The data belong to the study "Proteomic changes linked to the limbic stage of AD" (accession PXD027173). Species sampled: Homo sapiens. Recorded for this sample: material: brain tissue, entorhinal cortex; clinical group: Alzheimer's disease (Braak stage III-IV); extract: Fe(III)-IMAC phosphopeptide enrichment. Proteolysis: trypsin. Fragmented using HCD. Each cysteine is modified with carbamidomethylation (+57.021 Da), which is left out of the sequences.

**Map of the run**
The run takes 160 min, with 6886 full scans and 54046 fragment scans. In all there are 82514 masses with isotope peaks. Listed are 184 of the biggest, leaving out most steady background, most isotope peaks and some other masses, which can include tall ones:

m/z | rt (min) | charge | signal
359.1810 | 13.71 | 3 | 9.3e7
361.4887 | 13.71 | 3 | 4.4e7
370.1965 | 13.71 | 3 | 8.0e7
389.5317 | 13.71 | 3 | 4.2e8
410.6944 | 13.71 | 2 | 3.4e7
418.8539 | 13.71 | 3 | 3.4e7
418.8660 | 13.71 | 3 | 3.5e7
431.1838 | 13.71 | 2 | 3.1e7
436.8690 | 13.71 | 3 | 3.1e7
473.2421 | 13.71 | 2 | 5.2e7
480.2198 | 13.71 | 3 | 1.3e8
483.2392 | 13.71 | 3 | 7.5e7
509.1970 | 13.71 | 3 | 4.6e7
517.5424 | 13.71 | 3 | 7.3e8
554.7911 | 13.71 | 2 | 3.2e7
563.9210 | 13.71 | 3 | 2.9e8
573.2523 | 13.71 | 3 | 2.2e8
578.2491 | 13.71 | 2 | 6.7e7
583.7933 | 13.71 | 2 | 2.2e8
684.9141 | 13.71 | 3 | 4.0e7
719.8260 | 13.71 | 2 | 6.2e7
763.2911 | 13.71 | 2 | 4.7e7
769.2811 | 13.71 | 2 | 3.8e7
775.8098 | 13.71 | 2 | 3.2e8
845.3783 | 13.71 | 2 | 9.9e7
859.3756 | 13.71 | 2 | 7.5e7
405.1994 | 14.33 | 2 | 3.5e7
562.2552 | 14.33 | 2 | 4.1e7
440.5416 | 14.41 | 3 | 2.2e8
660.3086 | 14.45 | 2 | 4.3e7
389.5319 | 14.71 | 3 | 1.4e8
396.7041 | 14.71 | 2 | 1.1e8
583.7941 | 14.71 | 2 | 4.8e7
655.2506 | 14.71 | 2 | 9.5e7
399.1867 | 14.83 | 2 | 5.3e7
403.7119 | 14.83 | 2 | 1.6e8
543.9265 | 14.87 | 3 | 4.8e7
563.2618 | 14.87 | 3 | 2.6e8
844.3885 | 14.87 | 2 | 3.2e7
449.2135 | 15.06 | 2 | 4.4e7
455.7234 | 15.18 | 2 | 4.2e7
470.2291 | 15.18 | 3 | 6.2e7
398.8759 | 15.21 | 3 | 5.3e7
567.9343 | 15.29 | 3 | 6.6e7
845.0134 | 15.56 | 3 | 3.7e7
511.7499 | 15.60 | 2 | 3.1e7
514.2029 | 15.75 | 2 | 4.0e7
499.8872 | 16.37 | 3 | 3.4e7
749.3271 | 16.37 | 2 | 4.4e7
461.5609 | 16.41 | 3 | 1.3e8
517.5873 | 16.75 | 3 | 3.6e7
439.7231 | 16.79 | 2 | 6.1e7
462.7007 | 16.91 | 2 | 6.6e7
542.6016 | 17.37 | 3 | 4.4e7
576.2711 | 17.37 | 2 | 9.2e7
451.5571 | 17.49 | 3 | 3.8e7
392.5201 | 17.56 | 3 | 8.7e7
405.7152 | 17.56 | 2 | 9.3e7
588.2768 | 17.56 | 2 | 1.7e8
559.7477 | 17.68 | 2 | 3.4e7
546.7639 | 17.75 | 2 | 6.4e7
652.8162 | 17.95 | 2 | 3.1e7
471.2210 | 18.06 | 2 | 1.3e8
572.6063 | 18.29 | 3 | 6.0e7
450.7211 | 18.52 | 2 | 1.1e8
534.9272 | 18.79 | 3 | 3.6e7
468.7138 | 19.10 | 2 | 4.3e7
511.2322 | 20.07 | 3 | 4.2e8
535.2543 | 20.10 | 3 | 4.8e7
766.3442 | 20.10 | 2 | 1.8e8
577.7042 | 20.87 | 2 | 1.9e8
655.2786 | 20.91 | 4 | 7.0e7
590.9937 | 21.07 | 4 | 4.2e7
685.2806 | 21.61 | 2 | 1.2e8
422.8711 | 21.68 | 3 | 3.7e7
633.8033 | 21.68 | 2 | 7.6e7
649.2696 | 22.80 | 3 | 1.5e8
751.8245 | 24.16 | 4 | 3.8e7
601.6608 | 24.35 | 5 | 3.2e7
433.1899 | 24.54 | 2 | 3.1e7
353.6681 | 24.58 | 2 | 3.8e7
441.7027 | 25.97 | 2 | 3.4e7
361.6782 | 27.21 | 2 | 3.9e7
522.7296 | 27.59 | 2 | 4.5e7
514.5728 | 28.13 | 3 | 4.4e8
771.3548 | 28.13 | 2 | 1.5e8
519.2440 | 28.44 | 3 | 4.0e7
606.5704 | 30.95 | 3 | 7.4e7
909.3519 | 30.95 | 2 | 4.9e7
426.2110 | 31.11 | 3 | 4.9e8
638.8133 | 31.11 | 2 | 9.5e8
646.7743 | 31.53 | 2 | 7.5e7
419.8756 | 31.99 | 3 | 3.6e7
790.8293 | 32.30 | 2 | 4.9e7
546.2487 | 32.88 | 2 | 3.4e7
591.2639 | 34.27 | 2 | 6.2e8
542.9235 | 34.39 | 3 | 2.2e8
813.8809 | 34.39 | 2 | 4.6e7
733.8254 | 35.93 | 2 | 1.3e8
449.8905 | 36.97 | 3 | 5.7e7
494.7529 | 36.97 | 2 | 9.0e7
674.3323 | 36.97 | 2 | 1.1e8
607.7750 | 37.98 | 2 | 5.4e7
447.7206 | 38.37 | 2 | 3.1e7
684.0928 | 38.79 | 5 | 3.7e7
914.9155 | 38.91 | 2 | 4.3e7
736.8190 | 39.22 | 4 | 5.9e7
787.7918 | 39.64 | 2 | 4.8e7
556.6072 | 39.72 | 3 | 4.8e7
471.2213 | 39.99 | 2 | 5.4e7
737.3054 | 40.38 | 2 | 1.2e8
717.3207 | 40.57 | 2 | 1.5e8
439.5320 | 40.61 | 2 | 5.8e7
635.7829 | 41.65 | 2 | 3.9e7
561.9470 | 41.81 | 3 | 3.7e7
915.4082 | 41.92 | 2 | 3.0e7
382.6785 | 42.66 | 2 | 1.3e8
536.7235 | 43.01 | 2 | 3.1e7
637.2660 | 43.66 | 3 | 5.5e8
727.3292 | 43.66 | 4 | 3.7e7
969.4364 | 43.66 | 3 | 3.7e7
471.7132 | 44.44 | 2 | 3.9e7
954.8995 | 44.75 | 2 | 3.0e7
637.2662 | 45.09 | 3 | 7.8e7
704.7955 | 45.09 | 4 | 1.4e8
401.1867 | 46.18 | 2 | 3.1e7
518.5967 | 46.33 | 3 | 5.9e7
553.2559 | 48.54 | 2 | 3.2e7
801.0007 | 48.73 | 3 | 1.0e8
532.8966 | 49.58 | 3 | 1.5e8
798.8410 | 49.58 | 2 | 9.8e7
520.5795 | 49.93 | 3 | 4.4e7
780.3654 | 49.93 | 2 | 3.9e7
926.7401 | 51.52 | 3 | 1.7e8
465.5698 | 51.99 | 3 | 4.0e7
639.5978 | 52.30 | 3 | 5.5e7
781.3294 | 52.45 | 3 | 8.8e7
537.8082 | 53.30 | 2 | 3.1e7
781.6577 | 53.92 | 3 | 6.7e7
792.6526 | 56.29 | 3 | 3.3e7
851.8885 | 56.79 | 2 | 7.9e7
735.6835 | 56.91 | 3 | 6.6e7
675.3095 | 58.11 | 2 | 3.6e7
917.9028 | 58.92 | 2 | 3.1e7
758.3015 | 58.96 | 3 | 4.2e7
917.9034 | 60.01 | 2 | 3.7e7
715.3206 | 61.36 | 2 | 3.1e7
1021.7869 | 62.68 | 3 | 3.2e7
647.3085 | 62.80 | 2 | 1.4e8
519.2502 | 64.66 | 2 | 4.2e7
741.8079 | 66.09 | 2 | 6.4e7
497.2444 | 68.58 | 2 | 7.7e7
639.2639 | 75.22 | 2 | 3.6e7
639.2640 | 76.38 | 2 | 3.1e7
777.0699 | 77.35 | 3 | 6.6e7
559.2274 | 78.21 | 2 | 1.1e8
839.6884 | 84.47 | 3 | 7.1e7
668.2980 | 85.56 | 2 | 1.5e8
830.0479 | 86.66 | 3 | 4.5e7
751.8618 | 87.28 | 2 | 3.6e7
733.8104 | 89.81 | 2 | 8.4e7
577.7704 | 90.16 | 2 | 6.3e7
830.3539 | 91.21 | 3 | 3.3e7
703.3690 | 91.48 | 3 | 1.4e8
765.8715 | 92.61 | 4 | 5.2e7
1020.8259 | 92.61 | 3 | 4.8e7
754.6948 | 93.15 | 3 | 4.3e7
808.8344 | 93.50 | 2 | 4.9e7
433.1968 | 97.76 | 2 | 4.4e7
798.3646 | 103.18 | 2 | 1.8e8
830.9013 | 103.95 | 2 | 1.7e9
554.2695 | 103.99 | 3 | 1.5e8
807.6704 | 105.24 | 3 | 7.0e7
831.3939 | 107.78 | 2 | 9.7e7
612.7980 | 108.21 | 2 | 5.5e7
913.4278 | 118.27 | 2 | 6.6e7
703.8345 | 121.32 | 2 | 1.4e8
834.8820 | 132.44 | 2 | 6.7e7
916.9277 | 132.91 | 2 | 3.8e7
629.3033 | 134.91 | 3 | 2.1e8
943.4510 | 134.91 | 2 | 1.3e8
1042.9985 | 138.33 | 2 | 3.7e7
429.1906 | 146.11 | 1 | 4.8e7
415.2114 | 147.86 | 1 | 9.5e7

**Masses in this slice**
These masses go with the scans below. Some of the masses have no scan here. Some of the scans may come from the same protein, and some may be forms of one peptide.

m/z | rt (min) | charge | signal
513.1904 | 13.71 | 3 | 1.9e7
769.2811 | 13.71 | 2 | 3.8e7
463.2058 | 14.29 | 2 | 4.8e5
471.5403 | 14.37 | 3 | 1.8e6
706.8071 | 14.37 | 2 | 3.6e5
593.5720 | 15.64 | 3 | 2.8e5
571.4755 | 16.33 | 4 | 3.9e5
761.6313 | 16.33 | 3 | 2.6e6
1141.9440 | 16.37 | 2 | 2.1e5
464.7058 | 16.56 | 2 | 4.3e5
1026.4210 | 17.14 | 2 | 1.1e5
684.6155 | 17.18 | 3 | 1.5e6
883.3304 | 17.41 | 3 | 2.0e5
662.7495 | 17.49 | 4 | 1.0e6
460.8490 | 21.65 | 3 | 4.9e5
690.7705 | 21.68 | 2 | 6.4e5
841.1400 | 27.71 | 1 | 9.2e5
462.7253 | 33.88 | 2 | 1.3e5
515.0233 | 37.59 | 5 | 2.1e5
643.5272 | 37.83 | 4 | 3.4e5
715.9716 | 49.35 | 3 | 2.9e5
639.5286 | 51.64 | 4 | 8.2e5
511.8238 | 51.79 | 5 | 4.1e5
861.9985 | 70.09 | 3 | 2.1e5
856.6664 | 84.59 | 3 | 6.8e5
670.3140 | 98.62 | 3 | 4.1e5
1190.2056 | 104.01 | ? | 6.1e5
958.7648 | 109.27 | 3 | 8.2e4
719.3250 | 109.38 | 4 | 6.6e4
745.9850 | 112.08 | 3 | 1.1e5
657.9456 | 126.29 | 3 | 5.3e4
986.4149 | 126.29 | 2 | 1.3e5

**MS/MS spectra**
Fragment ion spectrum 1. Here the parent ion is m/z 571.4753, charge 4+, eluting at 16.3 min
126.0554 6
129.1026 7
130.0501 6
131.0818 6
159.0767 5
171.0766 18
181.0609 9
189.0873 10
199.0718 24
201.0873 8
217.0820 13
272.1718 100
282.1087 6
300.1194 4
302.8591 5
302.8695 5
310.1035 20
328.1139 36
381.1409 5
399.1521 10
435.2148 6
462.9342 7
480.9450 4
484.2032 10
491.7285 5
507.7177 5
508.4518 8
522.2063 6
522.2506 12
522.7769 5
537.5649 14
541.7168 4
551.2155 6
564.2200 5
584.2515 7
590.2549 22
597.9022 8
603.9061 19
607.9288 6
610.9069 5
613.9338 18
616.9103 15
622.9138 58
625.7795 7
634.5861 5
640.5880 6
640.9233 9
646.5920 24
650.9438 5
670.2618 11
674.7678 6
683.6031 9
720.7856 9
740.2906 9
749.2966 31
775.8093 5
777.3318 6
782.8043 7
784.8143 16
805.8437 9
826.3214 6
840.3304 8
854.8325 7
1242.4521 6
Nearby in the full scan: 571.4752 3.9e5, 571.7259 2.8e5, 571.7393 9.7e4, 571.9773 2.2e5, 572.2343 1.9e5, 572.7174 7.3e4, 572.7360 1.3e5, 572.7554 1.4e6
ID: ESEAGTGSSEHEDGEREGS[+79.9663]PR, 0.99
Source protein: DmX-like protein 2 (DMXL2, Q8TDJ6)
Identified fragments: 131.0818 int GT-28; 159.0767 int GT; 189.0873 a2; 199.0718 b2-18; 201.0873 int EA; 217.0820 b2; 272.1718 y2; 328.1139 b3-18; 399.1521 b4-18; 435.2148 y8-98(2+); 484.2032 y8(2+); 522.2063 y13(3+); 541.7168 y9(2+); 551.2155 y14(3+); 603.9061 y16(3+); 622.9138 y17(3+); 625.7795 y11-98(2+); 646.5920 y18(3+); 674.7678 y11(2+); 777.3318 y14-98(2+); 782.8043 y13(2+); 805.8437 y15-98(2+); 826.3214 y14(2+); 854.8325 y15(2+)

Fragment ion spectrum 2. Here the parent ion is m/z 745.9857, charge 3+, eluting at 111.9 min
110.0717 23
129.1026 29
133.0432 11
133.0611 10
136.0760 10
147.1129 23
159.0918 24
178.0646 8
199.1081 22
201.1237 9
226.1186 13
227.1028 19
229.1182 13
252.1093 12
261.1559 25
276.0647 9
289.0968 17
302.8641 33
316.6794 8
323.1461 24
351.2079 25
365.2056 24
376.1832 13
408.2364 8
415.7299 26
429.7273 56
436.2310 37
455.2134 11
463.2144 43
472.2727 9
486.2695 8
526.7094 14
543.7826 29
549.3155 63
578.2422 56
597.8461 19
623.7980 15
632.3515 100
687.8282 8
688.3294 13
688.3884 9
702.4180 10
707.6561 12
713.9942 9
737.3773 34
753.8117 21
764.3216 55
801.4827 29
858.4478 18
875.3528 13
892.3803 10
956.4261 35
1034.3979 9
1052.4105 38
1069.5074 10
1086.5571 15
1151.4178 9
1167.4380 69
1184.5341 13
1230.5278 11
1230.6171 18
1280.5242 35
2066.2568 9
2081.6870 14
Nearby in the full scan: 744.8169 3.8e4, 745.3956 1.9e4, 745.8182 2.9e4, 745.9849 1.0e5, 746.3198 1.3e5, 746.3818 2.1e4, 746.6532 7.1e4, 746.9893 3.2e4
ID: HNALLT[+79.9663]PELDCQWDSDNK, 0.99
Source protein: DmX-like protein 2 (DMXL2, Q8TDJ6)
Identified fragments: 110.0717 Imm-H; 129.1026 y1-18; 133.0432 Imm-C(cam); 147.1129 y1; 159.0918 Imm-W; 199.1081 int PE-28; 201.1237 int LD-28; 227.1028 int PE; 229.1182 int LD; 252.1093 b2; 261.1559 y2; 276.0647 int DC; 289.0968 int CQ; 316.6794 b6-98(2+); 323.1461 b3; 365.2056 b7-98(2+); 376.1832 y3; 408.2364 a4; 429.7273 b8-98(2+); 436.2310 b4; 455.2134 int PELD; 463.2144 y4; 486.2695 b9-98(2+); 526.7094 y8(2+); 543.7826 b10-98(2+); 549.3155 b5; 578.2422 y5; 623.7980 b11-98(2+); 632.3515 b6-98; 687.8282 b12-98(2+); 688.3294 b12-98(2+) isotope; 753.8117 y12(2+); 764.3216 y6; 858.4478 b8-98; 875.3528 y7-17; 892.3803 y7; 956.4261 b8; 1034.3979 y8-18; 1052.4105 y8; 1069.5074 b9; 1086.5571 b10-98; 1167.4380 y9; 1184.5341 b10; 1280.5242 y10

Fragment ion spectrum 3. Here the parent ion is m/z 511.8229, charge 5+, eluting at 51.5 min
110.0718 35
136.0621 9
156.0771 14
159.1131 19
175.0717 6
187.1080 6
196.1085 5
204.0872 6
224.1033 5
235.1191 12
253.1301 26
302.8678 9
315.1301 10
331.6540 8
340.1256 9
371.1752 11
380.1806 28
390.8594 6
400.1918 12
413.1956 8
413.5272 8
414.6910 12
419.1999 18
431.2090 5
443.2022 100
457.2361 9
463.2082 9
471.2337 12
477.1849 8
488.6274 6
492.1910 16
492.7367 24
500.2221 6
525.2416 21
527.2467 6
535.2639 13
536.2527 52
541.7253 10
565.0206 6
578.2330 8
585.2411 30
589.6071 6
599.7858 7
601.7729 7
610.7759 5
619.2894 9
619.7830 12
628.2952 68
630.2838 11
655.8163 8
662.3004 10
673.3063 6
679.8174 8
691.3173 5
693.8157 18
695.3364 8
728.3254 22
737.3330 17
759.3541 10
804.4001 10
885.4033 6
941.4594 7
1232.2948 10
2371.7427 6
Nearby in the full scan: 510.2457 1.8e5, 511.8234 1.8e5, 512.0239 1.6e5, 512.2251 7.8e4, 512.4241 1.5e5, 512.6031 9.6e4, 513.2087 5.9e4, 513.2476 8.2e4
ID: DSHHTLLHQEGMSVGS[+79.9663]PHGSQPH, 0.99
Source protein: DmX-like protein 2 (DMXL2, Q8TDJ6)
Identified fragments: 110.0718 Imm-H; 156.0771 y1; 159.1131 int SV-28; 175.0717 a2; 187.1080 int SV; 235.1191 y2-18; 253.1301 y2; 315.1301 int QEG; 331.6540 y6(2+); 340.1256 b3; 371.1752 y7-18(2+); 380.1806 y7(2+); 400.1918 b10(3+); 414.6910 y8-98(2+); 419.1999 b11(3+); 443.2022 y9-98(2+); 463.2082 int SHHT; 471.2337 b8(2+); 477.1849 b4; 492.1910 y9(2+); 492.7367 y10-98(2+); 525.2416 y5; 535.2639 b9(2+); 536.2527 y11-98(2+); 541.7253 y10(2+); 578.2330 b5; 585.2411 y11(2+); 599.7858 b10(2+); 601.7729 y12-98(2+); 619.2894 b11-18(2+); 619.7830 b11-17(2+); 628.2952 b11(2+); 630.2838 y13-98(2+); 662.3004 y6; 673.3063 b6-18; 691.3173 b6; 693.8157 b12(2+); 728.3254 b13-18(2+); 737.3330 b13(2+); 759.3541 y7; 804.4001 b7; 885.4033 y9-98; 941.4594 b8

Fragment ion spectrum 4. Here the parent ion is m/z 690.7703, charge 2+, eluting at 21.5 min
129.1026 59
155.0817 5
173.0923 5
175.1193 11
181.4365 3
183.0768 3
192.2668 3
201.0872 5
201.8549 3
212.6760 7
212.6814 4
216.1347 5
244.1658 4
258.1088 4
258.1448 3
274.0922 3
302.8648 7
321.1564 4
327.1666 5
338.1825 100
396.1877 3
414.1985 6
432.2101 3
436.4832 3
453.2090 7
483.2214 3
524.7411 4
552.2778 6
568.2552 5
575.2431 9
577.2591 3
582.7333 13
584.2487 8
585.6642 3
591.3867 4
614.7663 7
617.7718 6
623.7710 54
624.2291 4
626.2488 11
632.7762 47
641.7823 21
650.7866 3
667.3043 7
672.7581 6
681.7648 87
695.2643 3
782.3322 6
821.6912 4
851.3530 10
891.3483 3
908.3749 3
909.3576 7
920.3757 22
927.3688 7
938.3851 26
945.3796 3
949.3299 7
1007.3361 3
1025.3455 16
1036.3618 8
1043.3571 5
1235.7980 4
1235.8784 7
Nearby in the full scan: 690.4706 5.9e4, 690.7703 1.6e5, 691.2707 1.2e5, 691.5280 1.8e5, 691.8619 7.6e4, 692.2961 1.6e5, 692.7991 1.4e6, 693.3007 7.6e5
ID: ESKSS[+79.9663]DDVDYR, 0.99
Source protein: DmX-like protein 2 (DMXL2, Q8TDJ6)
Identified fragments: 175.1193 y1; 216.1347 int SK; 321.1564 y2-17; 327.1666 b3-18; 338.1825 y2; 414.1985 b4-18; 432.2101 b4; 453.2090 y3; 552.2778 y4; 577.2591 y10-98(2+); 582.7333 y9(2+); 626.2488 y10(2+); 641.7823 prec-98(2+); 667.3043 y5; 681.7648 prec-18(2+); 782.3322 y6; 851.3530 y7-98; 938.3851 y8-98; 945.3796 b9-98; 949.3299 y7; 1025.3455 b9-18; 1036.3618 y8; 1043.3571 b9

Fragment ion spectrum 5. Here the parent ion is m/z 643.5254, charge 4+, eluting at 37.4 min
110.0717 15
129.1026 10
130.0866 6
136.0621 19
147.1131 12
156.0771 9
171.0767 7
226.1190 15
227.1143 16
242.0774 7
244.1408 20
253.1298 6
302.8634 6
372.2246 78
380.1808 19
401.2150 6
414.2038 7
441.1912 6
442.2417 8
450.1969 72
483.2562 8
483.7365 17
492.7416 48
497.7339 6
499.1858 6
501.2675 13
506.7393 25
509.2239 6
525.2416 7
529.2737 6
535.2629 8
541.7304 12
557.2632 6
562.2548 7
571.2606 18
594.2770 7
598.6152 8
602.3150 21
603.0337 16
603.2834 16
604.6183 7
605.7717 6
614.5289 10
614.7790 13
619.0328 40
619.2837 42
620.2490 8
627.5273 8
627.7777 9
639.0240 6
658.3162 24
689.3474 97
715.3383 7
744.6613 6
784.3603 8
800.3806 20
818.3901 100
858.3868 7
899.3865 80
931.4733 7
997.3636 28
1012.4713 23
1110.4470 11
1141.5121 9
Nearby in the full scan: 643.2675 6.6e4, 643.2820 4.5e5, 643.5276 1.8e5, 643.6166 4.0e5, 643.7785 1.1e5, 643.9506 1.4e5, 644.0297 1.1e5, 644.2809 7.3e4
ID: unknown

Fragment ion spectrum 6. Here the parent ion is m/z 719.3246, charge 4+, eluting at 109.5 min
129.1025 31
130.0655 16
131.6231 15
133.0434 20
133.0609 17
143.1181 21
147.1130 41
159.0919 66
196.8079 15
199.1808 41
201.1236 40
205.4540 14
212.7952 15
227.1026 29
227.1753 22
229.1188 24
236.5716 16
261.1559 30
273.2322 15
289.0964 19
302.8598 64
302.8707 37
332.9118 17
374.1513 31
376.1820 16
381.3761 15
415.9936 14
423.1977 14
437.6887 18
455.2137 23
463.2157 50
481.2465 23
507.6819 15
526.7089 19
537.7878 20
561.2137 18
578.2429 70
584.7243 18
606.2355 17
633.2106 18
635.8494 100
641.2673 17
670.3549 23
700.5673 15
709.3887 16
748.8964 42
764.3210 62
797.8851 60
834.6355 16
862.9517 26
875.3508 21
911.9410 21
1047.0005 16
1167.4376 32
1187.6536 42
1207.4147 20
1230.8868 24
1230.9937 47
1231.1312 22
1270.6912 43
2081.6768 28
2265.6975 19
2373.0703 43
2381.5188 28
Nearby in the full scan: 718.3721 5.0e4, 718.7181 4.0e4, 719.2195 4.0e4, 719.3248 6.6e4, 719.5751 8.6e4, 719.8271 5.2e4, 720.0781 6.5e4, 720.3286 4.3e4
Against scan 2, the neutral mass is about 638.33 Da heavier. The peaks in common include scan 2's y1, y2, y3, y4, y5, y6, y8(2+) and y9. Moved by the same mass: scan 2's b5 to 1187.6536 (b11 here).
ID: LLTSSHHNALLT[+79.9663]PELDCQWDSDNK, 0.99
Source protein: DmX-like protein 2 (DMXL2, Q8TDJ6)
Identified fragments: 129.1025 y1-18; 133.0434 Imm-C(cam); 147.1130 y1; 159.0919 Imm-W; 199.1808 a2; 201.1236 int LD-28; 227.1026 int PE; 227.1753 b2; 229.1188 int LD; 261.1559 y2; 289.0964 int CQ; 374.1513 y6-17(2+); 376.1820 y3; 437.6887 y7-18(2+); 455.2137 int PELD; 463.2157 y4; 481.2465 b9(2+); 526.7089 y8(2+); 537.7878 b10(2+); 561.2137 y5-17; 578.2429 y5; 635.8494 b12-98(2+); 748.8964 b14-98(2+); 764.3210 y6; 797.8851 b14(2+); 862.9517 b16-98(2+); 875.3508 y7-17; 911.9410 b16(2+); 1167.4376 y9; 1187.6536 b11; 1270.6912 b12-98

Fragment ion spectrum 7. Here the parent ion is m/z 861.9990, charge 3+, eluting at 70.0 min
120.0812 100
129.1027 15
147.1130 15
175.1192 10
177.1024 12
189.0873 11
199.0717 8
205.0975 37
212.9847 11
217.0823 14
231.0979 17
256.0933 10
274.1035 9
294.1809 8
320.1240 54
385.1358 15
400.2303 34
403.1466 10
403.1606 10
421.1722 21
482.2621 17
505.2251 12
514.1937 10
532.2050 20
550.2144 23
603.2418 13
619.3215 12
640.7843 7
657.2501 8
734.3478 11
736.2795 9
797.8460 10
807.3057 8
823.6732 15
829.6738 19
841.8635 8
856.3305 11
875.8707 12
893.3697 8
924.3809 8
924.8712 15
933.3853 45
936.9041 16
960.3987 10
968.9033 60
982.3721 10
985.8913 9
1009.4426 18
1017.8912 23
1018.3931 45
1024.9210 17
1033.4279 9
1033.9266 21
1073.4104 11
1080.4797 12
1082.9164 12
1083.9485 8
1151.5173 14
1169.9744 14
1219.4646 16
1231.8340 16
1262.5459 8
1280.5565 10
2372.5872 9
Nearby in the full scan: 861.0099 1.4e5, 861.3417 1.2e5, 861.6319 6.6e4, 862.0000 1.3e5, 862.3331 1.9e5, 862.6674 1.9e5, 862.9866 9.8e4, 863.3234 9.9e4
ID: FGDTEADSS[+79.9663]NAEEAAM[+15.9949]QDHSTFK, 0.85; FGDTEADS[+79.9663]SNAEEAAM[+15.9949]QDHSTFK, 0.15
Positional isomers that this scan does not fully resolve.
Source protein: DmX-like protein 2 (DMXL2, Q8TDJ6)
Identified fragments (first sequence): 120.0812 Imm-F; 129.1027 y1-18; 147.1130 y1; 177.1024 a2; 189.0873 int ST; 199.0717 int DT-18; 205.0975 b2; 217.0823 int DT; 231.0979 int TE; 256.0933 int GDT-18; 274.1035 int GDT; 294.1809 y2; 320.1240 b3; 403.1466 int GDTE; 403.1606 b4-18; 421.1722 b4; 482.2621 y4; 505.2251 y8(2+); 532.2050 b5-18; 550.2144 b5; 603.2418 b6-18; 619.3215 y5; 640.7843 y11(2+); 734.3478 y6; 736.2795 b7; 797.8460 y14(2+); 856.3305 prec-17(3+); 875.8707 y16-98(2+); 933.3853 y17-98(2+); 968.9033 y18-98(2+); 982.3721 y17(2+); 985.8913 y18-64(2+); 1009.4426 y8; 1017.8912 y18(2+); 1018.3931 y18(2+) isotope; 1033.4279 y19-98(2+); 1033.9266 y19-98(2+) isotope; 1073.4104 y19-18(2+); 1080.4797 y9; 1083.9485 y20-98(2+); 1151.5173 y10; 1169.9744 y22-98(2+); 1262.5459 y11-18; 1280.5565 y11

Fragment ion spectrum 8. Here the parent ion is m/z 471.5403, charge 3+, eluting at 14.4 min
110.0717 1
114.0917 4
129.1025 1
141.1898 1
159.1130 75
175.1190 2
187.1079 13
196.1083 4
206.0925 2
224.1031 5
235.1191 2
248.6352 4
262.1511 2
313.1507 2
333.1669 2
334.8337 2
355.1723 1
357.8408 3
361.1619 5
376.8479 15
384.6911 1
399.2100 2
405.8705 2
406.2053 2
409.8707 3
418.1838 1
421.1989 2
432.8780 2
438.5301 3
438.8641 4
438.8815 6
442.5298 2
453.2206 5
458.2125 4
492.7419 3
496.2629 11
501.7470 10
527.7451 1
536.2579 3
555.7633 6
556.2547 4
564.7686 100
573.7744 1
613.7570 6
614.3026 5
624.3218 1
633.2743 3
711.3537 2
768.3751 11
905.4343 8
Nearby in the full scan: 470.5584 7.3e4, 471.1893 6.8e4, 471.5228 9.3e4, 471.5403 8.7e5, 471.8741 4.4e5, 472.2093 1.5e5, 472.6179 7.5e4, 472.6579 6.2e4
ID: SVGS[+79.9663]PHGSQPHSR, 0.99
Source protein: DmX-like protein 2 (DMXL2, Q8TDJ6)
Identified fragments: 110.0717 Imm-H; 159.1130 a2; 175.1190 y1; 187.1079 b2; 235.1191 int PH; 248.6352 y4(2+); 262.1511 y2; 313.1507 b4-98; 384.6911 y7(2+); 399.2100 y3; 438.8815 prec-98(3+); 442.5298 y12(3+); 453.2206 y8(2+); 492.7419 y9-18(2+); 496.2629 y4; 501.7470 y9(2+); 536.2579 y10-98(2+); 564.7686 y11-98(2+); 613.7570 y11(2+); 614.3026 y12-98(2+); 624.3218 y5; 711.3537 y6; 768.3751 y7; 905.4343 y8

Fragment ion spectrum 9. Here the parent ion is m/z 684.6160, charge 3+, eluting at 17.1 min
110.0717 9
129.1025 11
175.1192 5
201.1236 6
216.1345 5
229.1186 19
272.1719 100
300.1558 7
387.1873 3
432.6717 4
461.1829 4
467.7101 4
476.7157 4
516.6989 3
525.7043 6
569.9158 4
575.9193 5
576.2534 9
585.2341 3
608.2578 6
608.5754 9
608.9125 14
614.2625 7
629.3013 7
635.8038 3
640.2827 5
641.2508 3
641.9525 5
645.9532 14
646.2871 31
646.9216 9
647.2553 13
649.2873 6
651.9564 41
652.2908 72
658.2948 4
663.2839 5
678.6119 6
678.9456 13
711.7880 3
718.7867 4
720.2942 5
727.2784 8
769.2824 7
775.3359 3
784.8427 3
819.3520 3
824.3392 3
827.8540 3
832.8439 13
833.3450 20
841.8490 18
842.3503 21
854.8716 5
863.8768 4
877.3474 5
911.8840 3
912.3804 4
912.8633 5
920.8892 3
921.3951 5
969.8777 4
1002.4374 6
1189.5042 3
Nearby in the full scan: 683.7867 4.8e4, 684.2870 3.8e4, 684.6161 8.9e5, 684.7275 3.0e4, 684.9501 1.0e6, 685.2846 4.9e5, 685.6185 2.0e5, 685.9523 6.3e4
ID: IDASKNEEDEGHSNSS[+79.9663]PR, 0.90
Source protein: Heterogeneous nuclear ribonucleoprotein D0 (HNRNPD, Q14103)
Identified fragments: 110.0717 Imm-H; 175.1192 y1; 201.1236 a2; 216.1345 int SK; 229.1186 b2; 272.1719 y2; 300.1558 b3; 387.1873 b4; 432.6717 y7(2+); 461.1829 y8(2+); 476.7157 y9-98(2+); 516.6989 y9-18(2+); 525.7043 y9(2+); 608.5754 y16(3+); 608.9125 y16(3+) isotope; 629.3013 y6-98; 646.9216 y17(3+); 647.2553 y17(3+) isotope; 651.9564 prec-98(3+); 652.2908 prec-98(3+) isotope; 663.2839 b12(2+); 678.6119 prec-18(3+); 678.9456 prec-17(3+); 720.2942 y13-98(2+); 727.2784 y6; 769.2824 y13(2+); 827.8540 y15-98(2+); 841.8490 b16-98(2+); 842.3503 b16-98(2+) isotope; 920.8892 y17-98(2+); 921.3951 y17-98(2+) isotope; 969.8777 y17(2+); 1002.4374 b9

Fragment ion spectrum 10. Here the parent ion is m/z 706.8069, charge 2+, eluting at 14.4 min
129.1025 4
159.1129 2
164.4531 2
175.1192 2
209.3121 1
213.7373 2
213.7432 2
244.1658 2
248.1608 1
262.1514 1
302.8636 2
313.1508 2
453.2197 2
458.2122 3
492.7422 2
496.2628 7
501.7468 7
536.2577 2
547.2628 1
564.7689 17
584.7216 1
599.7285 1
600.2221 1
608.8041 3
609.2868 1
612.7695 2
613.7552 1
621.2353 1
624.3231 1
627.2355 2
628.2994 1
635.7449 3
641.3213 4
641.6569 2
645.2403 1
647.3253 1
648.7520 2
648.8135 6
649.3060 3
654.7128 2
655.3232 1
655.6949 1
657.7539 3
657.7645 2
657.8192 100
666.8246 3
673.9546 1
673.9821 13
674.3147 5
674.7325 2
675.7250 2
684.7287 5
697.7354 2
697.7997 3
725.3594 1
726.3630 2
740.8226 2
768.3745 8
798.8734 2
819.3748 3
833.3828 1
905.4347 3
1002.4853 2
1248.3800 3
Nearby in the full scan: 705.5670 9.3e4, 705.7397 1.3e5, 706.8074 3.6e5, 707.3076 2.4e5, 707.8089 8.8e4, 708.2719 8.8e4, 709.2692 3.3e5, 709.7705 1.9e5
The same neutral mass as scan 8, at another charge and at about the same time. Recurring here: that scan's y2, y4, y5, y7, y8, y8(2+), y9(2+) and y11(2+).
ID: SVGS[+79.9663]PHGSQPHSR, 0.99
Source protein: DmX-like protein 2 (DMXL2, Q8TDJ6)
Identified fragments: 159.1129 a2; 175.1192 y1; 262.1514 y2; 313.1508 b4-98; 453.2197 y8(2+); 492.7422 y9-18(2+); 496.2628 y4; 501.7468 y9(2+); 536.2577 y10-98(2+); 547.2628 b6-98; 564.7689 y11-98(2+); 613.7552 y11(2+); 624.3231 y5; 645.2403 b6; 657.8192 prec-98(2+); 697.7997 prec-18(2+); 768.3745 y7; 819.3748 b9-98; 905.4347 y8; 1002.4853 y9

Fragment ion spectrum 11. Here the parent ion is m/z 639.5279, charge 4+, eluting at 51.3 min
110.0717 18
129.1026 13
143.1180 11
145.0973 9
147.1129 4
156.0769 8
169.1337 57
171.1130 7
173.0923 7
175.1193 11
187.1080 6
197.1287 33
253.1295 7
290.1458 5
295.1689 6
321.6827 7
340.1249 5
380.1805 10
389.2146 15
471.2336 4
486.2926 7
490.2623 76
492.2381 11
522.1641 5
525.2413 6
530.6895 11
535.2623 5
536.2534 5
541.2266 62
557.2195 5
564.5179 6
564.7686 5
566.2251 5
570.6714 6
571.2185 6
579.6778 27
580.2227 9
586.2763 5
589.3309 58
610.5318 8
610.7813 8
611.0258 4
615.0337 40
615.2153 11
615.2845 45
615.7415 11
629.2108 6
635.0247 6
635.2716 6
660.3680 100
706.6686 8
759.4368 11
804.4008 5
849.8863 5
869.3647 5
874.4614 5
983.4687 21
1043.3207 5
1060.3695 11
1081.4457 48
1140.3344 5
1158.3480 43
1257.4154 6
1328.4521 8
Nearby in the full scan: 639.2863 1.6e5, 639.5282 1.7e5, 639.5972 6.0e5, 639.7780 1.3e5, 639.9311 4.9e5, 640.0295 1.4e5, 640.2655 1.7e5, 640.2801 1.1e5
The same neutral mass as scan 3, in a different charge state and at about the same time. Shared peaks include scan 3's b3, b7, b8(2+), b9(2+), y1, y2, y5 and y7(2+).
ID: DSHHTLLHQEGMSVGS[+79.9663]PHGSQPH, 0.65; DSHHTLLHQEGMS[+79.9663]VGSPHGSQPH, 0.20
Positional isomers that this scan does not fully resolve.
Source protein: DmX-like protein 2 (DMXL2, Q8TDJ6)
Identified fragments (first sequence): 110.0717 Imm-H; 156.0769 y1; 253.1295 y2; 340.1249 b3; 380.1805 y7(2+); 471.2336 b8(2+); 525.2413 y5; 535.2623 b9(2+); 536.2534 y11-98(2+); 615.0337 prec-98(4+); 615.2845 prec-98(4+) isotope; 635.0247 prec-18(4+); 635.2716 prec-17(4+); 804.4008 b7; 849.8863 b16-98(2+)

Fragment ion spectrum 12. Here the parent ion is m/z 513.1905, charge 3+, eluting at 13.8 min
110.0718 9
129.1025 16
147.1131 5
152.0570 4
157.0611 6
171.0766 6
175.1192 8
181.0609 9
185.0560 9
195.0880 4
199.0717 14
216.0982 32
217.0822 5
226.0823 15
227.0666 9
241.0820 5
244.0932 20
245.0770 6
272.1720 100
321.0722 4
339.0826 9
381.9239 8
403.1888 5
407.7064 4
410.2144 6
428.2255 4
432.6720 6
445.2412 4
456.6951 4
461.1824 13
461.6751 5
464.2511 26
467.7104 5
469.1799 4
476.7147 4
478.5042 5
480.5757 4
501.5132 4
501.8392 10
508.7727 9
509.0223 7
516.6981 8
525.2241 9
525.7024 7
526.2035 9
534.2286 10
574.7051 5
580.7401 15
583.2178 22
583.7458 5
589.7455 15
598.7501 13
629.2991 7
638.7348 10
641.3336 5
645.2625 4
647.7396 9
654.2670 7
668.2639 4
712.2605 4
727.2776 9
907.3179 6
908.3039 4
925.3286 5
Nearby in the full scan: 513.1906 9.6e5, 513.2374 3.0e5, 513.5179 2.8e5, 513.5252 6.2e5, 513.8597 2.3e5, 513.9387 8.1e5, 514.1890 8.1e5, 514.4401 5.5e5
Compared with scan 9, this peptide measures about 514.28 Da lighter. Shared peaks include scan 9's y1, y2, y6, y7(2+), y8(2+) and y9(2+).
ID: NEEDEGHSNSS[+79.9663]PR, 0.85; NEEDEGHSNS[+79.9663]SPR, 0.10
Positional isomers that this scan does not fully resolve.
Source protein: Heterogeneous nuclear ribonucleoprotein D0 (HNRNPD, Q14103)
Identified fragments (first sequence): 110.0718 Imm-H; 175.1192 y1; 195.0880 int GH; 216.0982 a2; 217.0822 int ED-28; 226.0823 b2-18; 227.0666 b2-17; 244.0932 b2; 245.0770 int ED; 272.1720 y2; 428.2255 y4-98; 432.6720 y7(2+); 461.1824 y8(2+); 476.7147 y9-98(2+); 516.6981 y9-18(2+); 525.7024 y9(2+); 526.2035 y4; 534.2286 y10-98(2+); 574.7051 y10-17(2+); 583.2178 y10(2+); 598.7501 y11-98(2+); 629.2991 y6-98; 638.7348 y11-18(2+); 647.7396 y11(2+); 712.2605 y12(2+); 727.2776 y6

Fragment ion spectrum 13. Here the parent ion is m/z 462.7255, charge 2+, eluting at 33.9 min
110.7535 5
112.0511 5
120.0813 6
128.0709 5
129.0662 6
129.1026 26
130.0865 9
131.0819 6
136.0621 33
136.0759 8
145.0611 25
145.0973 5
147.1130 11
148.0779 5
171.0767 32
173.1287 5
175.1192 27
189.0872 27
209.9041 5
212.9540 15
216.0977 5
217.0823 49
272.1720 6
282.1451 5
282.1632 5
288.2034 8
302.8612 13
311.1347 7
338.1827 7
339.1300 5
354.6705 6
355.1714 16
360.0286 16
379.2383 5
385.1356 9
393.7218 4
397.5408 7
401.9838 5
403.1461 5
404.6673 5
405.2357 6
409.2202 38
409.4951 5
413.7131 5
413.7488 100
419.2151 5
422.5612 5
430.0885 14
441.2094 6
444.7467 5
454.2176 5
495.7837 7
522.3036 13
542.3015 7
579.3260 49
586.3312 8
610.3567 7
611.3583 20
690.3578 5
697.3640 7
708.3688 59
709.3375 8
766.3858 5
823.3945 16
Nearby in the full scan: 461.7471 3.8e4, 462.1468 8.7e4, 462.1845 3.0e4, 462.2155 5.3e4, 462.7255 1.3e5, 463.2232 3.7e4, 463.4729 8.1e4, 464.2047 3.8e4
ID: TDEGIAYR, 0.99
Source protein: Peroxiredoxin-2 (PRDX2, P32119)
Identified fragments: 136.0759 Imm-Y; 175.1192 y1; 189.0872 a2; 217.0823 b2; 338.1827 y2; 385.1356 b4-18; 403.1461 b4; 409.2202 y3; 522.3036 y4; 579.3260 y5; 690.3578 y6-18; 708.3688 y6; 823.3945 y7

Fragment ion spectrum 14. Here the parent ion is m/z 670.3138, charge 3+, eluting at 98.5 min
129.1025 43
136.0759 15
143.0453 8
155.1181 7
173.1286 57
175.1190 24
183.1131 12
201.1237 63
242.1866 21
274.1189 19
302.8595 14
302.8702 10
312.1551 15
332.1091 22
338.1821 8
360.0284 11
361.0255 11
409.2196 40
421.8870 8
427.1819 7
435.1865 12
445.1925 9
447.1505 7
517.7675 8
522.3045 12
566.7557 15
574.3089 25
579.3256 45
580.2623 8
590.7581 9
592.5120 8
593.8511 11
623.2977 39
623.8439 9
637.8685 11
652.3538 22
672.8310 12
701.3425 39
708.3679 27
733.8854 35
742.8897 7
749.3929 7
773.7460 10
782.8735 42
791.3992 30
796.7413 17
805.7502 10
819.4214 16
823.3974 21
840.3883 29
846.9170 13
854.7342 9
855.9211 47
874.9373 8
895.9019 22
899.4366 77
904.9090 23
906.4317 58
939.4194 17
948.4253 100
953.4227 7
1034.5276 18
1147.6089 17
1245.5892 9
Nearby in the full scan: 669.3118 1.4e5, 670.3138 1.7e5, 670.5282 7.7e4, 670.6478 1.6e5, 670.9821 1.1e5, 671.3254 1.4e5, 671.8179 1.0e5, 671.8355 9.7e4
Compared with scan 13, the neutral mass is about 1084.48 Da heavier. The peaks in common include that scan's y1, y2, y3, y4, y5, y6 and y7.
ID: LSEDYGVLKT[+79.9663]DEGIAYR, 0.99
Source protein: Peroxiredoxin-2 (PRDX2, P32119)
Identified fragments: 136.0759 Imm-Y; 173.1286 a2; 175.1190 y1; 183.1131 b2-18; 201.1237 b2; 242.1866 int LK; 312.1551 b3-18; 332.1091 int SED; 338.1821 y2; 409.2196 y3; 427.1819 b4-18; 435.1865 int DYGV; 445.1925 b4; 517.7675 y9-98(2+); 522.3045 y4; 566.7557 y9(2+); 574.3089 y10-98(2+); 579.3256 y5; 623.2977 y10(2+); 623.8439 y11-98(2+); 652.3538 y12-98(2+); 672.8310 y11(2+); 701.3425 y12(2+); 708.3679 y6; 733.8854 y13-98(2+); 782.8735 y13(2+); 791.3992 y14-98(2+); 823.3974 y7; 840.3883 y14(2+); 855.9211 y15-98(2+); 895.9019 y15-18(2+); 899.4366 y16-98(2+); 904.9090 y15(2+); 906.4317 y8-98; 939.4194 y16-18(2+); 948.4253 y16(2+); 1034.5276 y9-98; 1147.6089 y10-98; 1245.5892 y10

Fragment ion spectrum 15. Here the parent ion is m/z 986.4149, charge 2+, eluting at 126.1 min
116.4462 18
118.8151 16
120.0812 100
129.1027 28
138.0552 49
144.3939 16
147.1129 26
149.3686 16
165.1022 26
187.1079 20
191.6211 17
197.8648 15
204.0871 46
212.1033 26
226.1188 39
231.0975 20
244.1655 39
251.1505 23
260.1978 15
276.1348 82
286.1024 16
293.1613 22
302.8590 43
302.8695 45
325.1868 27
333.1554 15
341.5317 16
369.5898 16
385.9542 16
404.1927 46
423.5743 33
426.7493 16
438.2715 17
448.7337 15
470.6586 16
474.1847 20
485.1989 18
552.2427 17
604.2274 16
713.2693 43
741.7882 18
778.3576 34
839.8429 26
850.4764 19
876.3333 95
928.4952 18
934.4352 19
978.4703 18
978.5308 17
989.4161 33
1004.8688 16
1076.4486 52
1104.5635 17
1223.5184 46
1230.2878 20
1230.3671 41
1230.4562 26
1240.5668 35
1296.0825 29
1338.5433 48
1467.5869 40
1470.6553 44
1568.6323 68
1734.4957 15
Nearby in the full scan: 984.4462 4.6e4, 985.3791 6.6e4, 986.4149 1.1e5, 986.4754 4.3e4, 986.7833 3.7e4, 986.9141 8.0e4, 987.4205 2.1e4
ID: AGFQTEDFSLYACAS[+79.9663]PK, 0.99
Source protein: Serine/threonine-protein kinase B-raf (BRAF, P15056)
Identified fragments: 120.0812 Imm-F; 129.1027 y1-18; 147.1129 y1; 231.0975 int TE; 244.1655 y2; 276.1348 b3; 333.1554 int GFQ; 404.1927 b4; 474.1847 int QTED; 713.2693 y6; 778.3576 y7-98; 839.8429 y14-18(2+); 876.3333 y7; 978.4703 y9-98; 989.4161 y8; 1076.4486 y9; 1223.5184 y10; 1240.5668 y11-98; 1338.5433 y11; 1467.5869 y12; 1470.6553 y13-98; 1568.6323 y13

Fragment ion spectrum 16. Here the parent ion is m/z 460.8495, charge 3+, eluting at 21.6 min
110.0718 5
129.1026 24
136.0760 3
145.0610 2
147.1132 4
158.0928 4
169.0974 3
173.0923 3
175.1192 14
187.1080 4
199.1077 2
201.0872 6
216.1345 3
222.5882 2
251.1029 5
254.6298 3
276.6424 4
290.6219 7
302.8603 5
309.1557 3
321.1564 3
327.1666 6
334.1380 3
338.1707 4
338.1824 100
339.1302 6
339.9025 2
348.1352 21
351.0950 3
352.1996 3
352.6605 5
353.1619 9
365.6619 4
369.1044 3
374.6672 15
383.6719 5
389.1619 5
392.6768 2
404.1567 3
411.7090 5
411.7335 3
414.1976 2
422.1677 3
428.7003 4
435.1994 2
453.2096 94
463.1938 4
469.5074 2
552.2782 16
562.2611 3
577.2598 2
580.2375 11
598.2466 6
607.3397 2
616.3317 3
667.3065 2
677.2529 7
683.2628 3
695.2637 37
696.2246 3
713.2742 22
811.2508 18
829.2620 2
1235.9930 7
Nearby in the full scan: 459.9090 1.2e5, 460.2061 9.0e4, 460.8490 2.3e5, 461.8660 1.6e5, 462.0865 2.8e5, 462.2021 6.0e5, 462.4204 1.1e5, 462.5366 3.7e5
ID: ESKS[+79.9663]SDDVDYR, 0.45; ES[+79.9663]KSSDDVDYR, 0.30; ESKSS[+79.9663]DDVDYR, 0.25
Positional isomers that this scan does not fully resolve.
Source protein: DmX-like protein 2 (DMXL2, Q8TDJ6)
Identified fragments (first sequence): 136.0760 Imm-Y; 158.0928 y1-17; 173.0923 b3(2+); 175.1192 y1; 216.1345 int SK; 276.6424 y4(2+); 321.1564 y2-17; 327.1666 b3-18; 338.1824 y2; 414.1976 b4-98; 435.1994 y3-18; 453.2096 y3; 552.2782 y4; 577.2598 y10-98(2+); 667.3065 y5; 696.2246 b6-18; 811.2508 b7-18; 829.2620 b7

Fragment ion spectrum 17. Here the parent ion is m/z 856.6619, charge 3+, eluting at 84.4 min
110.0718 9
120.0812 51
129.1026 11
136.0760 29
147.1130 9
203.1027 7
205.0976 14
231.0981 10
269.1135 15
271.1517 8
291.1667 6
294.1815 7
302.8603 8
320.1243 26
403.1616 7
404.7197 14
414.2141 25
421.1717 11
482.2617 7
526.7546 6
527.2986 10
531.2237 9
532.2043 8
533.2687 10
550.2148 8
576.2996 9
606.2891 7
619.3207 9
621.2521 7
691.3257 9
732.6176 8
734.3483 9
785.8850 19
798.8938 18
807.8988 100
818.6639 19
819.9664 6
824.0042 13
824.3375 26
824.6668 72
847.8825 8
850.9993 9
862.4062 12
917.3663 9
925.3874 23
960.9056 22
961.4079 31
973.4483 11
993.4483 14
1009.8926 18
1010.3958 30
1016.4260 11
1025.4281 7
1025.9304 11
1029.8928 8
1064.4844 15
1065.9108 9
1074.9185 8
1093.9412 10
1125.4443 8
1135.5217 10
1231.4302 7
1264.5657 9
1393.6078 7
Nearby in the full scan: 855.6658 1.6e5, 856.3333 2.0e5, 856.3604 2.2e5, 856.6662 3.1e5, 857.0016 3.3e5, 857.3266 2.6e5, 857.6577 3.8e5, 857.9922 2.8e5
Compared with scan 7, this peptide measures about 16.01 Da lighter. Shared peaks include scan 7's b3, b4, b5, y1, y2, y4, y5 and y6. Shifted by that mass, divided by the ion's charge: scan 7's y8 to 993.4483, y9 to 1064.4844, y10 to 1135.5217, y11 to 1264.5657, y18(2+) to 1009.8926.
ID: FGDTEADSS[+79.9663]NAEEAAMQDHSTFK, 0.75; FGDTEADS[+79.9663]SNAEEAAMQDHSTFK, 0.10
Positional isomers that this scan does not fully resolve.
Source protein: DmX-like protein 2 (DMXL2, Q8TDJ6)
Identified fragments (first sequence): 110.0718 Imm-H; 120.0812 Imm-F; 129.1026 y1-18; 147.1130 y1; 205.0976 b2; 294.1815 y2; 320.1243 b3; 403.1616 b4-18; 421.1717 b4; 482.2617 y4; 532.2043 b5-18; 550.2148 b5; 619.3207 y5; 621.2521 b6; 734.3483 y6; 824.0042 prec-98(3+); 824.3375 prec-98(3+) isotope; 824.6668 prec-98(3+) 2nd isotope; 850.9993 prec-17(3+); 862.4062 y7; 925.3874 y17-98(2+); 960.9056 y18-98(2+); 961.4079 y18-98(2+) isotope; 993.4483 y8; 1009.8926 y18(2+); 1010.3958 y18(2+) isotope; 1025.4281 y19-98(2+); 1025.9304 y19-98(2+) isotope; 1064.4844 y9; 1065.9108 y19-17(2+); 1135.5217 y10; 1264.5657 y11; 1393.6078 y12

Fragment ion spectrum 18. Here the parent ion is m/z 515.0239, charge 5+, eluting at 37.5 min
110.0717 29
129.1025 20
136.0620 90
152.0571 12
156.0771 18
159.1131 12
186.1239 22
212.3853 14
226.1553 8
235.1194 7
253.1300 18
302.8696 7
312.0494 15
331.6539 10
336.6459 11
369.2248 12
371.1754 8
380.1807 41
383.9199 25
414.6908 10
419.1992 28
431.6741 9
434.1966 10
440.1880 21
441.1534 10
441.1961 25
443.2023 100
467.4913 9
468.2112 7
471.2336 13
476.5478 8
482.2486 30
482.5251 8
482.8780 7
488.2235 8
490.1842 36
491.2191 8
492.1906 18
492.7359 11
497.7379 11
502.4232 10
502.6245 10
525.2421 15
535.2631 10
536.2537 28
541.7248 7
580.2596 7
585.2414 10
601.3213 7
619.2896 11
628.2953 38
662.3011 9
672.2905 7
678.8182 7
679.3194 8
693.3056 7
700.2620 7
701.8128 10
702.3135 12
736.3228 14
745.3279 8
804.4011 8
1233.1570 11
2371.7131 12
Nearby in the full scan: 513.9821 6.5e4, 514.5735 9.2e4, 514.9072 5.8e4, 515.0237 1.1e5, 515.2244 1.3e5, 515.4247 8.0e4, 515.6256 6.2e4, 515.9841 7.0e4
Compared with scan 3, this peptide measures about 16.01 Da heavier. Recurring here: that scan's y2, y5, y6, y6(2+), y7(2+), y9(2+), y10(2+) and y11(2+). Shifted by that mass, divided by the ion's charge: that scan's b12(2+) to 701.8128, b13(2+) to 745.3279.
ID: DSHHTLLHQEGM[+15.9949]SVGS[+79.9663]PHGSQPH, 0.99
Source protein: DmX-like protein 2 (DMXL2, Q8TDJ6)
Identified fragments: 110.0717 Imm-H; 156.0771 y1; 235.1194 y2-18; 253.1300 y2; 331.6539 y6(2+); 371.1754 y7-18(2+); 380.1807 y7(2+); 414.6908 y8-98(2+); 419.1992 b11(3+); 443.2023 y9-98(2+); 471.2336 b8(2+); 492.1906 y9(2+); 492.7359 y10-98(2+); 525.2421 y5; 535.2631 b9(2+); 536.2537 y11-98(2+); 541.7248 y10(2+); 585.2414 y11(2+); 619.2896 b11-18(2+); 628.2953 b11(2+); 662.3011 y6; 693.3056 b12-17(2+); 701.8128 b12(2+); 702.3135 b12(2+) isotope; 736.3228 b13-18(2+); 745.3279 b13(2+); 804.4011 b7

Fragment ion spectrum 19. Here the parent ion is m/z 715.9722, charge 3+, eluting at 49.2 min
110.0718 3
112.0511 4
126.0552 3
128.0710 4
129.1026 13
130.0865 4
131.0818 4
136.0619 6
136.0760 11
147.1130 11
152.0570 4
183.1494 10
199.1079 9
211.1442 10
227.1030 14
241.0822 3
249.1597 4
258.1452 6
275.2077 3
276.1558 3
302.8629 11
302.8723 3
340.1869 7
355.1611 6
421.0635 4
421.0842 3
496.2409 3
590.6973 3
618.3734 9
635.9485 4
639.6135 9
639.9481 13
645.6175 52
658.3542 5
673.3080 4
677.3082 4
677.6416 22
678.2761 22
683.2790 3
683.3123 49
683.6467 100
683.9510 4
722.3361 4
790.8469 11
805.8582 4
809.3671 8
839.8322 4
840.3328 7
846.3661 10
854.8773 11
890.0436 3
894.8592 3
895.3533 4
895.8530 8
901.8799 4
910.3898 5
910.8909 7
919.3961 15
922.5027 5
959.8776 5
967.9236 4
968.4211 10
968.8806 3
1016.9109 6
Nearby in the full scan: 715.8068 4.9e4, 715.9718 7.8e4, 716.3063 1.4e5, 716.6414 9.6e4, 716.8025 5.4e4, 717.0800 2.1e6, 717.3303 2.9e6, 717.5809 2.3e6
ID: LPEQGS[+79.9663]SSRAEDSPEGYEK, 0.35; LPEQGSSS[+79.9663]RAEDSPEGYEK, 0.25; LPEQGSS[+79.9663]SRAEDSPEGYEK, 0.20; LPEQGSSSRAEDS[+79.9663]PEGYEK, 0.20
Positional isomers that this scan does not fully resolve.
Source protein: Receptor-type tyrosine-protein phosphatase-like N (PTPRN, Q16849)
Identified fragments (first sequence): 129.1026 y1-18; 130.0865 y1-17; 136.0760 Imm-Y; 147.1130 y1; 183.1494 a2; 211.1442 b2; 258.1452 y2-18; 276.1558 y2; 340.1869 b3; 355.1611 int PEQ; 496.2409 y4; 678.2761 y18(3+); 683.3123 prec-98(3+); 683.6467 prec-98(3+) isotope; 722.3361 y6; 790.8469 y15-98(2+); 809.3671 y7; 839.8322 y15(2+); 854.8773 y16-98(2+); 894.8592 y16-18(2+); 895.3533 y16-17(2+); 895.8530 y16-17(2+) isotope; 919.3961 y17-98(2+); 959.8776 y17-17(2+); 967.9236 y18-98(2+); 1016.9109 y18(2+)

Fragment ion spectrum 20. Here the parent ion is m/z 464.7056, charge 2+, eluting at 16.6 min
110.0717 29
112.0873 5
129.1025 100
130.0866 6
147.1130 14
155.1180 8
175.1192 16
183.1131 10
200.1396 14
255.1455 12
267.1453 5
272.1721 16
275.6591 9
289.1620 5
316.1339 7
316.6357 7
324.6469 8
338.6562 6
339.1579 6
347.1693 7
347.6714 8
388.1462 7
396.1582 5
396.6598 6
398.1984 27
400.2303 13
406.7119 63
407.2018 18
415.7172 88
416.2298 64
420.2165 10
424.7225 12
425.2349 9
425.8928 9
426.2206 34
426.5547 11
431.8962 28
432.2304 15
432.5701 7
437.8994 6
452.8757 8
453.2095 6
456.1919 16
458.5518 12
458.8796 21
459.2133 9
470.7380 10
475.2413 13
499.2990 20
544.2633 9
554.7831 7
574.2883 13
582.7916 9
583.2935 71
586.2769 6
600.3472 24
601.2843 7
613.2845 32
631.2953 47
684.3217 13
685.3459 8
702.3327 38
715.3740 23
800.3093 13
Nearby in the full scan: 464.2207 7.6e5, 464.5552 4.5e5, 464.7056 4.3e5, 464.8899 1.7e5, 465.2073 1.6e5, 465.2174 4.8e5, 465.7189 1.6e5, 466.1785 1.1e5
ID: KASS[+79.9663]WNR, 0.90; KAS[+79.9663]SWNR, 0.10
Positional isomers that this scan does not fully resolve.
Source protein: Neuronal-specific septin-3 (SEPTIN3, Q9UH03)
Identified fragments (first sequence): 112.0873 Imm-R-17; 175.1192 y1; 183.1131 b2-17; 200.1396 b2; 289.1620 y2; 415.7172 prec-98(2+); 456.1919 prec-17(2+); 475.2413 y3; 544.2633 y4-98; 631.2953 y5-98; 702.3327 y6-98; 800.3093 y6

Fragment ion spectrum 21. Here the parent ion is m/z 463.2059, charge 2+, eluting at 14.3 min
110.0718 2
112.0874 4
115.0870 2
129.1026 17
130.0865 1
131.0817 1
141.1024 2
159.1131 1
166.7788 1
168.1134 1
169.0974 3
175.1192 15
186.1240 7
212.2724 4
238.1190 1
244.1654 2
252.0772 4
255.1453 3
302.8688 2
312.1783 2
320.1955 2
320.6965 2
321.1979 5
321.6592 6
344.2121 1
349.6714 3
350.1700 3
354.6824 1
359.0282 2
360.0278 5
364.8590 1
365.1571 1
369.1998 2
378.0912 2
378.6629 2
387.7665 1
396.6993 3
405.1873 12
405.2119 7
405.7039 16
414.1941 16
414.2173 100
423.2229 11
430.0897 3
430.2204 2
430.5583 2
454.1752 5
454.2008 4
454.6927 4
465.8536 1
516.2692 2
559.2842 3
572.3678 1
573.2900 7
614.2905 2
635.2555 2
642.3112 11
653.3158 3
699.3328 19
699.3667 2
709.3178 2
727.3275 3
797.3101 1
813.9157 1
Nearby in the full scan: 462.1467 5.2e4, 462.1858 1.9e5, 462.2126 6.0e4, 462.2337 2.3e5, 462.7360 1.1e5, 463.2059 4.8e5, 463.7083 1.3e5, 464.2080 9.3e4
ID: KGS[+79.9663]GFGHR, 0.99
Source protein: Gap junction beta-1 protein (GJB1, P08034)
Identified fragments: 110.0718 Imm-H; 112.0874 Imm-R-17; 168.1134 b2-18; 169.0974 b2-17; 175.1192 y1; 186.1240 b2; 255.1453 b3-98; 312.1783 y2; 321.6592 y6-98(2+); 350.1700 y7-98(2+); 369.1998 y3; 414.2173 prec-98(2+); 454.2008 prec-18(2+); 454.6927 prec-17(2+); 516.2692 y4; 573.2900 y5; 642.3112 y6-98; 653.3158 b7-98; 699.3328 y7-98; 797.3101 y7

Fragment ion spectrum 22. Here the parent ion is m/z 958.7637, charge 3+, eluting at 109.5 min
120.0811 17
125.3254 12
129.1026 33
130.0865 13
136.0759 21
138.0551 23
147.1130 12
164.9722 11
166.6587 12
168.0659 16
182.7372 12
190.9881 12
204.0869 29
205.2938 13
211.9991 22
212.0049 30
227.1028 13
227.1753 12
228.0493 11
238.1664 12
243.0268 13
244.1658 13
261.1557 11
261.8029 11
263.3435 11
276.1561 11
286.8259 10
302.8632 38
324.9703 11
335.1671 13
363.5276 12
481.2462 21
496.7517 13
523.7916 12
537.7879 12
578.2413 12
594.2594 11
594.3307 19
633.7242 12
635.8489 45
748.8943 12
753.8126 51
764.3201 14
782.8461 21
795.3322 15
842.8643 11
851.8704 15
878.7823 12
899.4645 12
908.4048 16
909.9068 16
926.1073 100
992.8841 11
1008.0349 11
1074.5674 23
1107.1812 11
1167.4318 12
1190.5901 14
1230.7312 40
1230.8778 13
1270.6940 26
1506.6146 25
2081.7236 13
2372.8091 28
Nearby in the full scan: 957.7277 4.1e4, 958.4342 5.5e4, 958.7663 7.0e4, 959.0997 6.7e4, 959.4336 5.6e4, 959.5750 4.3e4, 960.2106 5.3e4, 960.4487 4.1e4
The same neutral mass as scan 6, in a different charge state and at about the same time. The peaks in common include scan 6's b2, b9(2+), b10(2+), y1, y2, y5, y6 and y9.
ID: LLTSSHHNALLT[+79.9663]PELDCQWDSDNK, 0.90
Source protein: DmX-like protein 2 (DMXL2, Q8TDJ6)
Identified fragments: 129.1026 y1-18; 130.0865 y1-17; 147.1130 y1; 227.1753 b2; 261.1557 y2; 481.2462 b9(2+); 537.7879 b10(2+); 578.2413 y5; 594.3307 b11(2+); 635.8489 b12-98(2+); 748.8943 b14-98(2+); 753.8126 y12(2+); 764.3201 y6; 795.3322 y13-98(2+); 851.8704 y14-98(2+); 926.1073 prec-98(3+); 1074.5674 b10; 1167.4318 y9; 1270.6940 b12-98; 1506.6146 y12

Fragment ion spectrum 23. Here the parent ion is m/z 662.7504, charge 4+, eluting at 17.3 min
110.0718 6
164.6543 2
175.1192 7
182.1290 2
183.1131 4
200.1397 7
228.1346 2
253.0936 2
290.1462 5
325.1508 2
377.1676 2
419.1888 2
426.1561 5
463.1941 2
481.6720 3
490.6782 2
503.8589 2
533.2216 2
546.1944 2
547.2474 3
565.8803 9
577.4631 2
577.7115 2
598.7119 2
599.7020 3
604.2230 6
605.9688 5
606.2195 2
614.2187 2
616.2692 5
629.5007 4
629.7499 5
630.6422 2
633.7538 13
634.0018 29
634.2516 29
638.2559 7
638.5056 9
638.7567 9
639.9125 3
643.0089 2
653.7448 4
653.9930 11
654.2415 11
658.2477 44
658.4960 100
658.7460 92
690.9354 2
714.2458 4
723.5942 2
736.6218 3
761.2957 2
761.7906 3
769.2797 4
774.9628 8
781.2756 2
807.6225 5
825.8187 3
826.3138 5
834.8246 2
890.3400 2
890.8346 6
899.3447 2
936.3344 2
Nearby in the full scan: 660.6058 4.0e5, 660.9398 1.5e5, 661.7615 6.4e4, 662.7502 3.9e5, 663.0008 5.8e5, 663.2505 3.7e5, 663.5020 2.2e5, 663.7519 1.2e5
ID: QVDHENDDADREDEEHS[+79.9663]QEDR, 0.99
Source protein: DmX-like protein 2 (DMXL2, Q8TDJ6)
Identified fragments: 110.0718 Imm-H; 175.1192 y1; 200.1397 a2; 228.1346 b2; 253.0936 int DH; 290.1462 y2; 325.1508 b3-18; 377.1676 y6-98(2+); 419.1888 y3; 426.1561 y6(2+); 463.1941 b4-17; 481.6720 y7-18(2+); 490.6782 y7(2+); 503.8589 y11(3+); 546.1944 y8-18(2+); 547.2474 y4; 565.8803 y13(3+); 604.2230 y14(3+); 605.9688 y19(4+); 606.2195 y19(4+) isotope; 616.2692 y5-98; 638.2559 prec-98(4+); 638.5056 prec-98(4+) isotope; 638.7567 prec-98(4+) 2nd isotope; 658.2477 prec-18(4+); 658.4960 prec-17(4+); 658.7460 prec-17(4+) isotope; 714.2458 y5; 723.5942 y17(3+); 761.2957 b13-18(2+); 761.7906 b13-17(2+); 769.2797 y18(3+); 807.6225 y19(3+); 825.8187 b14-18(2+); 826.3138 b14-17(2+); 834.8246 b14(2+); 890.3400 b15-18(2+); 890.8346 b15-17(2+); 899.3447 b15(2+); 936.3344 b8-17

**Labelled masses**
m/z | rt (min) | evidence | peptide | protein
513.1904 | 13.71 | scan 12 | NEEDEGHSNSS[+79.9663]PR (site uncertain) | HNRNPD
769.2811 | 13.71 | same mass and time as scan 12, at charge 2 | NEEDEGHSNSS[+79.9663]PR (site uncertain) | HNRNPD
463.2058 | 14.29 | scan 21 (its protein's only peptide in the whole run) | KGS[+79.9663]GFGHR | GJB1 (rests on one peptide)
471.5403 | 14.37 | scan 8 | SVGS[+79.9663]PHGSQPHSR | DMXL2
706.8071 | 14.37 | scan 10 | SVGS[+79.9663]PHGSQPHSR | DMXL2
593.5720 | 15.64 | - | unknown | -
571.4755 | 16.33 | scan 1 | ESEAGTGSSEHEDGEREGS[+79.9663]PR | DMXL2
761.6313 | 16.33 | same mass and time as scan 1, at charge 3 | ESEAGTGSSEHEDGEREGS[+79.9663]PR | DMXL2
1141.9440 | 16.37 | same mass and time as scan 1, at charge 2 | ESEAGTGSSEHEDGEREGS[+79.9663]PR | DMXL2
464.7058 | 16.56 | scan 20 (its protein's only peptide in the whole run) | KASS[+79.9663]WNR (site uncertain) | SEPTIN3 (rests on one peptide)
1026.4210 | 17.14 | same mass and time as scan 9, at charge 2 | IDASKNEEDEGHSNSS[+79.9663]PR | HNRNPD
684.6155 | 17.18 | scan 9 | IDASKNEEDEGHSNSS[+79.9663]PR | HNRNPD
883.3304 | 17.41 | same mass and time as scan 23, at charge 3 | QVDHENDDADREDEEHS[+79.9663]QEDR | DMXL2
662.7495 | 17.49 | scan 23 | QVDHENDDADREDEEHS[+79.9663]QEDR | DMXL2
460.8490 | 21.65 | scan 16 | ESKS[+79.9663]SDDVDYR (site uncertain) | DMXL2
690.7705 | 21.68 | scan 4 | ESKSS[+79.9663]DDVDYR | DMXL2
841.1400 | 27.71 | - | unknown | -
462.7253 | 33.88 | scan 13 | TDEGIAYR | PRDX2
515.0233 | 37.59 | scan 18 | DSHHTLLHQEGM[+15.9949]SVGS[+79.9663]PHGSQPH | DMXL2
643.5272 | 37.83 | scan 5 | unknown | -
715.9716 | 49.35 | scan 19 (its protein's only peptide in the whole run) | LPEQGS[+79.9663]SSRAEDSPEGYEK (site uncertain) | PTPRN (rests on one peptide)
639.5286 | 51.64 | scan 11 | DSHHTLLHQEGMSVGS[+79.9663]PHGSQPH (site uncertain) | DMXL2
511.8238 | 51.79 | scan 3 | DSHHTLLHQEGMSVGS[+79.9663]PHGSQPH | DMXL2
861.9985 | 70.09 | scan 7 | FGDTEADSS[+79.9663]NAEEAAM[+15.9949]QDHSTFK (site uncertain) | DMXL2
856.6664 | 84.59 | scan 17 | FGDTEADSS[+79.9663]NAEEAAMQDHSTFK (site uncertain) | DMXL2
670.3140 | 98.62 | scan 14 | LSEDYGVLKT[+79.9663]DEGIAYR | PRDX2
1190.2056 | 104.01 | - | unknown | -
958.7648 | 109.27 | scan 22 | LLTSSHHNALLT[+79.9663]PELDCQWDSDNK | DMXL2
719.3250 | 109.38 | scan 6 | LLTSSHHNALLT[+79.9663]PELDCQWDSDNK | DMXL2
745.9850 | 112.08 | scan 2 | HNALLT[+79.9663]PELDCQWDSDNK | DMXL2
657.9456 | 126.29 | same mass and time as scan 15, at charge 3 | AGFQTEDFSLYACAS[+79.9663]PK | BRAF
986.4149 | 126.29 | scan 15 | AGFQTEDFSLYACAS[+79.9663]PK | BRAF

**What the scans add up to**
- Scans 1, 2, 3, 4, 6, 7, 8, 10, 11, 16, 17, 18, 22 and 23: 8 peptides of DmX-like protein 2 (DMXL2, Q8TDJ6). These scans cover residues 418-438, 455-475, 573-597, 665-688, 1280-1302 and 2708-2718 of its 3036 residues.
- Scans 9 and 12: 2 peptides of Heterogeneous nuclear ribonucleoprotein D0 (HNRNPD, Q14103). These scans cover residues 68-85 of its 355 residues.
- Scans 13 and 14: 2 peptides of Peroxiredoxin-2 (PRDX2, P32119). These scans cover residues 111-127 of its 198 residues.